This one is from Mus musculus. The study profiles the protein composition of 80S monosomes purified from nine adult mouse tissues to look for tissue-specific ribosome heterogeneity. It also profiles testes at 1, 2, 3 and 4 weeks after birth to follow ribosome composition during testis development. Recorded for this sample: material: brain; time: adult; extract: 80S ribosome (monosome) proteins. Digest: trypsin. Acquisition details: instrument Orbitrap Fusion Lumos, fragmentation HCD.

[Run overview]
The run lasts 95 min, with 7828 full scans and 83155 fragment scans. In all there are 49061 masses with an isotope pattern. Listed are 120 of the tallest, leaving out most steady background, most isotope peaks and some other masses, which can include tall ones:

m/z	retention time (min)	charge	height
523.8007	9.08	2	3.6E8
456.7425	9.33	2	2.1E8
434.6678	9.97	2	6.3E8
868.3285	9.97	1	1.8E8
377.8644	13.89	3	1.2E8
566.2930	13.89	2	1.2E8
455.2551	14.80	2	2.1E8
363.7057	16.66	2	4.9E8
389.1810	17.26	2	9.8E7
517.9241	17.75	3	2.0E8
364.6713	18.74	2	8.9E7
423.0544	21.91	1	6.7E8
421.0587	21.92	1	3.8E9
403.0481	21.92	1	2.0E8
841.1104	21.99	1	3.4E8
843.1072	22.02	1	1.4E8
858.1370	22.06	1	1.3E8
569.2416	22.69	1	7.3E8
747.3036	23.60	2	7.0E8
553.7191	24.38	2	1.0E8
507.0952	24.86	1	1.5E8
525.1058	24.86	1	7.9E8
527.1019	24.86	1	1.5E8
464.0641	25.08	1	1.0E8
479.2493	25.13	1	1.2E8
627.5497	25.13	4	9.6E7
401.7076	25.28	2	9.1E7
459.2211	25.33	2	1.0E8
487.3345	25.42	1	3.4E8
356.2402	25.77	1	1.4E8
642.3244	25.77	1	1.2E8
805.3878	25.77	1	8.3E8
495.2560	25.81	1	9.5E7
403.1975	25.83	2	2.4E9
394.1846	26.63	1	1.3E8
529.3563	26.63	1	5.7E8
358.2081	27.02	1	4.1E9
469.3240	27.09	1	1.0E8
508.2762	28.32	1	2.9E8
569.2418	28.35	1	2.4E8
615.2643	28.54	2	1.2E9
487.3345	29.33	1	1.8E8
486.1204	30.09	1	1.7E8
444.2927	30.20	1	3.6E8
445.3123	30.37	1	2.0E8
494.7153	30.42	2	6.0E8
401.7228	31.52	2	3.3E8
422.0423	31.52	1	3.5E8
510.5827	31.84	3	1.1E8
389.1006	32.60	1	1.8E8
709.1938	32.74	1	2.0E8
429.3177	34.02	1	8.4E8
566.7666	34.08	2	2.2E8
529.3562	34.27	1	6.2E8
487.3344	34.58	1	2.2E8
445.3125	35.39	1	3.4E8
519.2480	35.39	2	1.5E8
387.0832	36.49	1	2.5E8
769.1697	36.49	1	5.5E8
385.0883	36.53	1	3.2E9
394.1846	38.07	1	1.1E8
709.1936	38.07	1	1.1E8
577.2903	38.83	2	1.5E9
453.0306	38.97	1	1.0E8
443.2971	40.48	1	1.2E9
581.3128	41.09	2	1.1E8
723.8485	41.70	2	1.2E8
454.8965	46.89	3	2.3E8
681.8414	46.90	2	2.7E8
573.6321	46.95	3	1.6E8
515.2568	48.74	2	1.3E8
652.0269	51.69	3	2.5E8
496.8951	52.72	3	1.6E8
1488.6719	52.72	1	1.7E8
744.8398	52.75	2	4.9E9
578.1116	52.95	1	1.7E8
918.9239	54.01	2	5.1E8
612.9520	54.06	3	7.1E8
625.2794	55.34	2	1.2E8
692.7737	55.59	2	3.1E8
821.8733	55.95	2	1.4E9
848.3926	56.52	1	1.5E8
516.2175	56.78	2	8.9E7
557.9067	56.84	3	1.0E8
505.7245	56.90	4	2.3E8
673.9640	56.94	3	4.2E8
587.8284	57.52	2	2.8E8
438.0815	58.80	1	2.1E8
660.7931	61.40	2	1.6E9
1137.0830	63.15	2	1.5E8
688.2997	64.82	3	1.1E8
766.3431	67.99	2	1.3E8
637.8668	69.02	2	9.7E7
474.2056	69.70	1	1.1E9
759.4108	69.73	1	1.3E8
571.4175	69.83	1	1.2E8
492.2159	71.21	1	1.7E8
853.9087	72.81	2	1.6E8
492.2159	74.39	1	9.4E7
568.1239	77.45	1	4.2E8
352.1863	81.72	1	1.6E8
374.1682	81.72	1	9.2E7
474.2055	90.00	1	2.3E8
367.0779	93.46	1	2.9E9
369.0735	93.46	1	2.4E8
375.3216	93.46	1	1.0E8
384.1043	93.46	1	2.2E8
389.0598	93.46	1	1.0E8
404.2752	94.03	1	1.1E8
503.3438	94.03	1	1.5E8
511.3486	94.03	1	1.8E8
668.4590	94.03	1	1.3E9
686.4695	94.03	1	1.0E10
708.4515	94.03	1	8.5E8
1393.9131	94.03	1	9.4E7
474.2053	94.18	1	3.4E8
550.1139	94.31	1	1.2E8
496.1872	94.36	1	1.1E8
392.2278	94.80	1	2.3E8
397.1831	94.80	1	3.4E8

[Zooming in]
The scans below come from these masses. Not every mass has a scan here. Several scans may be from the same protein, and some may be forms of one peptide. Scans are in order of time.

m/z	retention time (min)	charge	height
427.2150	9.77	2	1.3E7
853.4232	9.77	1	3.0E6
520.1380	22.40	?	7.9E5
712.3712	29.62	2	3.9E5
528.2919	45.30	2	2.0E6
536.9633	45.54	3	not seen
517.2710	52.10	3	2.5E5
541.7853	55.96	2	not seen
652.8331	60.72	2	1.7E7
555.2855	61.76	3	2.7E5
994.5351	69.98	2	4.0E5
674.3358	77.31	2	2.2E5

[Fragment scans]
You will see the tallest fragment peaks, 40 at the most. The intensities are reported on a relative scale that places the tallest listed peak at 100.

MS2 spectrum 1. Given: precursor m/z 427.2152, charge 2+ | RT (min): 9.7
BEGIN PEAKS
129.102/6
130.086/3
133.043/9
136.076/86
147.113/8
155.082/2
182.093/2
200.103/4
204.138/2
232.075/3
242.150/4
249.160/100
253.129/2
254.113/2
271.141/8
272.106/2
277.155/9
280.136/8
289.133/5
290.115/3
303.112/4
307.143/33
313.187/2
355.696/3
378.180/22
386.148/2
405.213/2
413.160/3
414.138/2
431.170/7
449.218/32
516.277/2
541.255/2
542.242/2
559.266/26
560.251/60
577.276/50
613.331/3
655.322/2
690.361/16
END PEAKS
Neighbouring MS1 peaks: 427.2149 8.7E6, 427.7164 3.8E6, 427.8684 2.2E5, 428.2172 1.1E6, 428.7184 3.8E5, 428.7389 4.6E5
Likeliest peptide: YIQAAC(+57.02)K
How sure: almost certain, 99%
From: Clathrin heavy chain 1 (Cltc, Q68FD5)
Identified fragments: y1-H2O 129.102, y1-NH3 130.086, C(cam) immonium 133.043, Y immonium 136.076, y1 147.113, QA internal 200.103, AC(+57.02) internal 232.075, IQ internal 242.150, a2 249.160, QAA internal 271.141, b2 277.155, y2-H2O 289.133, y2-NH3 290.115, AAC(+57.02) internal 303.112, y2 307.143, IQA internal 313.187, y3 378.180, b3 405.213, QAAC(+57.02) internal 431.170, y4 449.218, y5-NH3 560.251, y5 577.276, y6 690.361

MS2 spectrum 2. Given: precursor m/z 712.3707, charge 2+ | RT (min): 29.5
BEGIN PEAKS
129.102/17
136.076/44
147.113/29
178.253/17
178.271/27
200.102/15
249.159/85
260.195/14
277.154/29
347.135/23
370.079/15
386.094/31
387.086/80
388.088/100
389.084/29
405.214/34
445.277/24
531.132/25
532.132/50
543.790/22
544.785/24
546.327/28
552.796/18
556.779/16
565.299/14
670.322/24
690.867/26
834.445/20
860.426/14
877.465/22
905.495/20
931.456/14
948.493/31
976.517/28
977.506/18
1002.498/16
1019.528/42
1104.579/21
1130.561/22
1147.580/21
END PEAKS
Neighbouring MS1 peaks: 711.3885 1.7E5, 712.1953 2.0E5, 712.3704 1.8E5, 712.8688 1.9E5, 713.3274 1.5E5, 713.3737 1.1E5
Relative to scan 1, the neutral mass is about 570.31 Da heavier. Shared peaks include scan 1's b2, b3 and y1. Moved by the same mass: that scan's y2 to 877.465 (y7 here), y3 to 948.493 (y8 here), y4 to 1019.528 (y9 here), y5 to 1147.580 (y10 here).
Likeliest peptide: YIQAAC(+57.02)K(+43.01)TGQIK
How sure: highly likely, 90%
From: Clathrin heavy chain 1 (Cltc, Q68FD5)
Identified fragments: y1-H2O 129.102, Y immonium 136.076, y1 147.113, QA internal 200.102, a2 249.159, y2 260.195, b2 277.154, b3 405.214, y4 445.277, y5 546.327, y10-H2O²⁺ 565.299, y7-NH3 860.426, y7 877.465, y8-NH3 931.456, y8 948.493, y9-NH3 1002.498, y9 1019.528, y10-NH3 1130.561, y10 1147.580

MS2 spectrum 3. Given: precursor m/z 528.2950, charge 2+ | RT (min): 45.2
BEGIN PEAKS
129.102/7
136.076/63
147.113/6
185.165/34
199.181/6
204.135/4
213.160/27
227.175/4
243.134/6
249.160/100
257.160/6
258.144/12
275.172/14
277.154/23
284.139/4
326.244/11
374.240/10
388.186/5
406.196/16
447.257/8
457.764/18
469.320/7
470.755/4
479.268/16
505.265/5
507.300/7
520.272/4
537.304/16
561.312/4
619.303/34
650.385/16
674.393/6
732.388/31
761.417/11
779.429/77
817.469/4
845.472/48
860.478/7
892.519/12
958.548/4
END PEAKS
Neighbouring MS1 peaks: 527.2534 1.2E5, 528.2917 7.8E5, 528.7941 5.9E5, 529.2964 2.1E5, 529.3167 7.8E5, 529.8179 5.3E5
Likeliest peptide: YIEIYVQK
How sure: highly likely, 90%
From: Clathrin heavy chain 1 (Cltc, Q68FD5)
Identified fragments: y1-H2O 129.102, Y immonium 136.076, y1 147.113, IE internal 243.134, a2 249.160, y2-H2O 257.160, y2-NH3 258.144, y2 275.172, b2 277.154, y3 374.240, b3-H2O 388.186, b3 406.196, EIYV internal 505.265, y4-NH3 520.272, y4 537.304, y5 650.385, y6-H2O 761.417, y6 779.429, y7 892.519

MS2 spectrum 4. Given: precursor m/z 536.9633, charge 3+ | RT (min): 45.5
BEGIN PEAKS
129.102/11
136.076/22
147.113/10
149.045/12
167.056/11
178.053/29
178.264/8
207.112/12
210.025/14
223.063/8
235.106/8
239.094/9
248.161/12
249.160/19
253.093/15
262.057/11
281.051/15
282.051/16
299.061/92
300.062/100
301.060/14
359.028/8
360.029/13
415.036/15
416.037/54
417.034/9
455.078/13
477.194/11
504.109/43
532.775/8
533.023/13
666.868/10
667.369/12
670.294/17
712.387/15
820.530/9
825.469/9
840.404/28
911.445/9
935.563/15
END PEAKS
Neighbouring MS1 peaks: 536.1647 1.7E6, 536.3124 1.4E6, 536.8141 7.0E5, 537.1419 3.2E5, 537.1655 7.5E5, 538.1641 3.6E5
Likeliest peptide: YIEIYVQKVNPSR
How sure: about even, 60%
From: Clathrin heavy chain 1 (Cltc, Q68FD5), if the peptide is right
Identified fragments: Y immonium 136.076, a2 249.160, y11²⁺ 666.868, y11²⁺ M+1 667.369

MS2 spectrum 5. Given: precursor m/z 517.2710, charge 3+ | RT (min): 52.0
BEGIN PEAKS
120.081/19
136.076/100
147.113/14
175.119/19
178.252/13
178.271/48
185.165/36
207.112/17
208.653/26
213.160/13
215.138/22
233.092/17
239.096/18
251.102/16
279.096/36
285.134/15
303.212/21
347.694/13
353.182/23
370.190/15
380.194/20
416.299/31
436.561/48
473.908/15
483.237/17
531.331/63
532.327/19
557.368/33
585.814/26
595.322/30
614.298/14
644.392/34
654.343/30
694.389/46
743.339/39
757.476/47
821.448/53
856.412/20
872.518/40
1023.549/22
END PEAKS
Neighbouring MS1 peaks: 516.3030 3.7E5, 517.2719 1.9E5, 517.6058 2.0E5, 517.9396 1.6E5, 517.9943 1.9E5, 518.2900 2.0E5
Likeliest peptide: LEHFTDLYDIKR
How sure: almost certain, 99%
From: Clathrin heavy chain 1 (Cltc, Q68FD5)
Identified fragments: F immonium 120.081, Y immonium 136.076, y1 175.119, y3²⁺ 208.653, a2 215.138, YD-CO internal 251.102, YD internal 279.096, HF internal 285.134, y2 303.212, y5²⁺ 347.694, b3 380.194, y3 416.299, y10³⁺ 436.561, y4 531.331, y9²⁺ 585.814, y10²⁺ 654.343, y5 694.389, b6 743.339, b7 856.412, y8 1023.549

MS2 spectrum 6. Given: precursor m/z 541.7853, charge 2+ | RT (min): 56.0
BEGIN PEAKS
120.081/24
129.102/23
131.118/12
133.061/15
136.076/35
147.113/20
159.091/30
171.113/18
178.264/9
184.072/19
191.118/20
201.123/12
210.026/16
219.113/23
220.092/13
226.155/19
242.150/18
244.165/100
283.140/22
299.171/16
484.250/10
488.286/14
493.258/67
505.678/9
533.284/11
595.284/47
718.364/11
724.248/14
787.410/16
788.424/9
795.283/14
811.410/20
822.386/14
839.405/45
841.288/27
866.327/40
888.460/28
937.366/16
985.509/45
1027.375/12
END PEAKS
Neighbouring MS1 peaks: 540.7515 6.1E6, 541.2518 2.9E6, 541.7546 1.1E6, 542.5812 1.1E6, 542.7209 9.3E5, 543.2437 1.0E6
Likeliest peptide: PPTGNQPFPK
How sure: almost certain, 99%
From: Clathrin heavy chain 1 (Cltc, Q68FD5)
Identified fragments: F immonium 120.081, y1-H2O 129.102, y1 147.113, y2-H2O 226.155, y2 244.165, y9-H2O²⁺ 484.250, y4 488.286, y9²⁺ 493.258, b6 595.284, y7 787.410, a8 811.410, b8-NH3 822.386, b8 839.405, y8 888.460, y9 985.509

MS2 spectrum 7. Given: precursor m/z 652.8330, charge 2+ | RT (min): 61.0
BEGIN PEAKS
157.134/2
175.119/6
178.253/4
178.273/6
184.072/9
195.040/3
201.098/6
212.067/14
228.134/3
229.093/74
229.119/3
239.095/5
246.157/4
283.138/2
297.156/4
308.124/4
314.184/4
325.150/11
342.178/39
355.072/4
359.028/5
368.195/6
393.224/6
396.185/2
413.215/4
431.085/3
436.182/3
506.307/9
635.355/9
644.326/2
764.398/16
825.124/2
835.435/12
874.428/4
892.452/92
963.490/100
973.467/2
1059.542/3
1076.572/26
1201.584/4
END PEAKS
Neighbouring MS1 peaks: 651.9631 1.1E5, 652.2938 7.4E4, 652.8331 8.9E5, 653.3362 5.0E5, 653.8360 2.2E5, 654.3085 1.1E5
Likeliest peptide: NNLAGAEELFAR
How sure: almost certain, 99%
From: Clathrin heavy chain 1 (Cltc, Q68FD5)
Identified fragments: y1 175.119, a2 201.098, b2-NH3 212.067, NL internal 228.134, b2 229.093, y2 246.157, a3 314.184, b3-NH3 325.150, b3 342.178, y3 393.224, b4-NH3 396.185, b4 413.215, y4 506.307, y5 635.355, p-NH3²⁺ 644.326, y6 764.398, y7 835.435, y8 892.452, y9 963.490, y10-NH3 1059.542, y10 1076.572

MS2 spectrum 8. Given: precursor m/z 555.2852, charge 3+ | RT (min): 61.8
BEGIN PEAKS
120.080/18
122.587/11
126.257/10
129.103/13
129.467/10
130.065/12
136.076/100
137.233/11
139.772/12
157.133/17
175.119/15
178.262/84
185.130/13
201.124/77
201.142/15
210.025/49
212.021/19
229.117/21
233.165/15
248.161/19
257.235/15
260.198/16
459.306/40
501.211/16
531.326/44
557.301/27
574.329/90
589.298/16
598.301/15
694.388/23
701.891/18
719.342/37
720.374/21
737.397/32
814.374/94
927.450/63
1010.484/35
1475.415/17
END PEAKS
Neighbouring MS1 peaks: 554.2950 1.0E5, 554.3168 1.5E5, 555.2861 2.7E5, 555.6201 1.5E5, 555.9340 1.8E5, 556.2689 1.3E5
Likeliest peptide: ALEHFTDLYDIK(+43.01)R
How sure: highly likely, 90%
From: Clathrin heavy chain 1 (Cltc, Q68FD5)
Identified fragments: F immonium 120.080, Y immonium 136.076, a2 157.133, y1 175.119, b2 185.130, DL-CO internal 201.124, DL internal 229.117, y3 459.306, HFTD internal 501.211, y4-NH3 557.301, y4 574.329, b5 598.301, y5-NH3 720.374, y5 737.397, b7 814.374, b8 927.450

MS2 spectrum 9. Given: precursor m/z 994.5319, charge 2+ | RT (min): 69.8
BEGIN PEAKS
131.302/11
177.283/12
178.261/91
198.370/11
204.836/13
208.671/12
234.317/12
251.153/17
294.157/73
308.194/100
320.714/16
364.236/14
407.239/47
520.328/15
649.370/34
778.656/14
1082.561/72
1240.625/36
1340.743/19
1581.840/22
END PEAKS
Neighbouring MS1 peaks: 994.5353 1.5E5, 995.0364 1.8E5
Likeliest peptide: (+43.01)-LHIIEVGTPPTGNQPFPK
How sure: less likely, 35%
From: Clathrin heavy chain 1 (Cltc, Q68FD5), if the peptide is right
Identified fragments: HI internal 251.153, b2 294.157, HII internal 364.236, b3 407.239, b4 520.328, b5 649.370, y10 1082.561, y12 1240.625, y15 1581.840

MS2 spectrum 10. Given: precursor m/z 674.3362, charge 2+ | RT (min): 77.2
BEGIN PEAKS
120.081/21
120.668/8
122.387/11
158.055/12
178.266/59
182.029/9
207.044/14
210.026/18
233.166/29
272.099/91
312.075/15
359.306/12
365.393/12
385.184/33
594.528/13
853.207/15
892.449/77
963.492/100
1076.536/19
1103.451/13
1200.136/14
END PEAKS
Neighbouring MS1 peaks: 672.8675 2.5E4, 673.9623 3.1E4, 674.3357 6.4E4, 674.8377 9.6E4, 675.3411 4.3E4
Likeliest peptide: (+43.01)-NNLAGAEELFAR
How sure: about even, 40%
From: Clathrin heavy chain 1 (Cltc, Q68FD5), if the peptide is right
Identified fragments: F immonium 120.081, b1 158.055, b2 272.099, b3 385.184, y8 892.449, y9 963.492

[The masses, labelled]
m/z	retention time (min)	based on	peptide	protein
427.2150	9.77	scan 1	YIQAAC(+57.02)K	Cltc
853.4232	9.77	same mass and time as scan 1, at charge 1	YIQAAC(+57.02)K	Cltc
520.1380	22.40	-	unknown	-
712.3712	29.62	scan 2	YIQAAC(+57.02)K(+43.01)TGQIK	Cltc
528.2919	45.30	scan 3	YIEIYVQK	Cltc
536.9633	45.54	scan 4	YIEIYVQKVNPSR (uncertain)	Cltc, if the peptide is right
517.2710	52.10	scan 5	LEHFTDLYDIKR	Cltc
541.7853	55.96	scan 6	PPTGNQPFPK	Cltc
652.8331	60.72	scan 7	NNLAGAEELFAR	Cltc
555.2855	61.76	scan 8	ALEHFTDLYDIK(+43.01)R	Cltc
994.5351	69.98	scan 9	(+43.01)-LHIIEVGTPPTGNQPFPK (only a guess)	Cltc, if the peptide is right
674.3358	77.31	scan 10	(+43.01)-NNLAGAEELFAR (only a guess)	Cltc, if the peptide is right

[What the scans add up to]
- Scans 1, 2, 3, 5, 6, 7 and 8: 7 peptides of Clathrin heavy chain 1 (Cltc, Q68FD5). These scans cover residues 236-245, 355-366, 626-638, 731-742 and 799-806 of its 1675 residues. Scans 4, 9 and 10 may belong here too.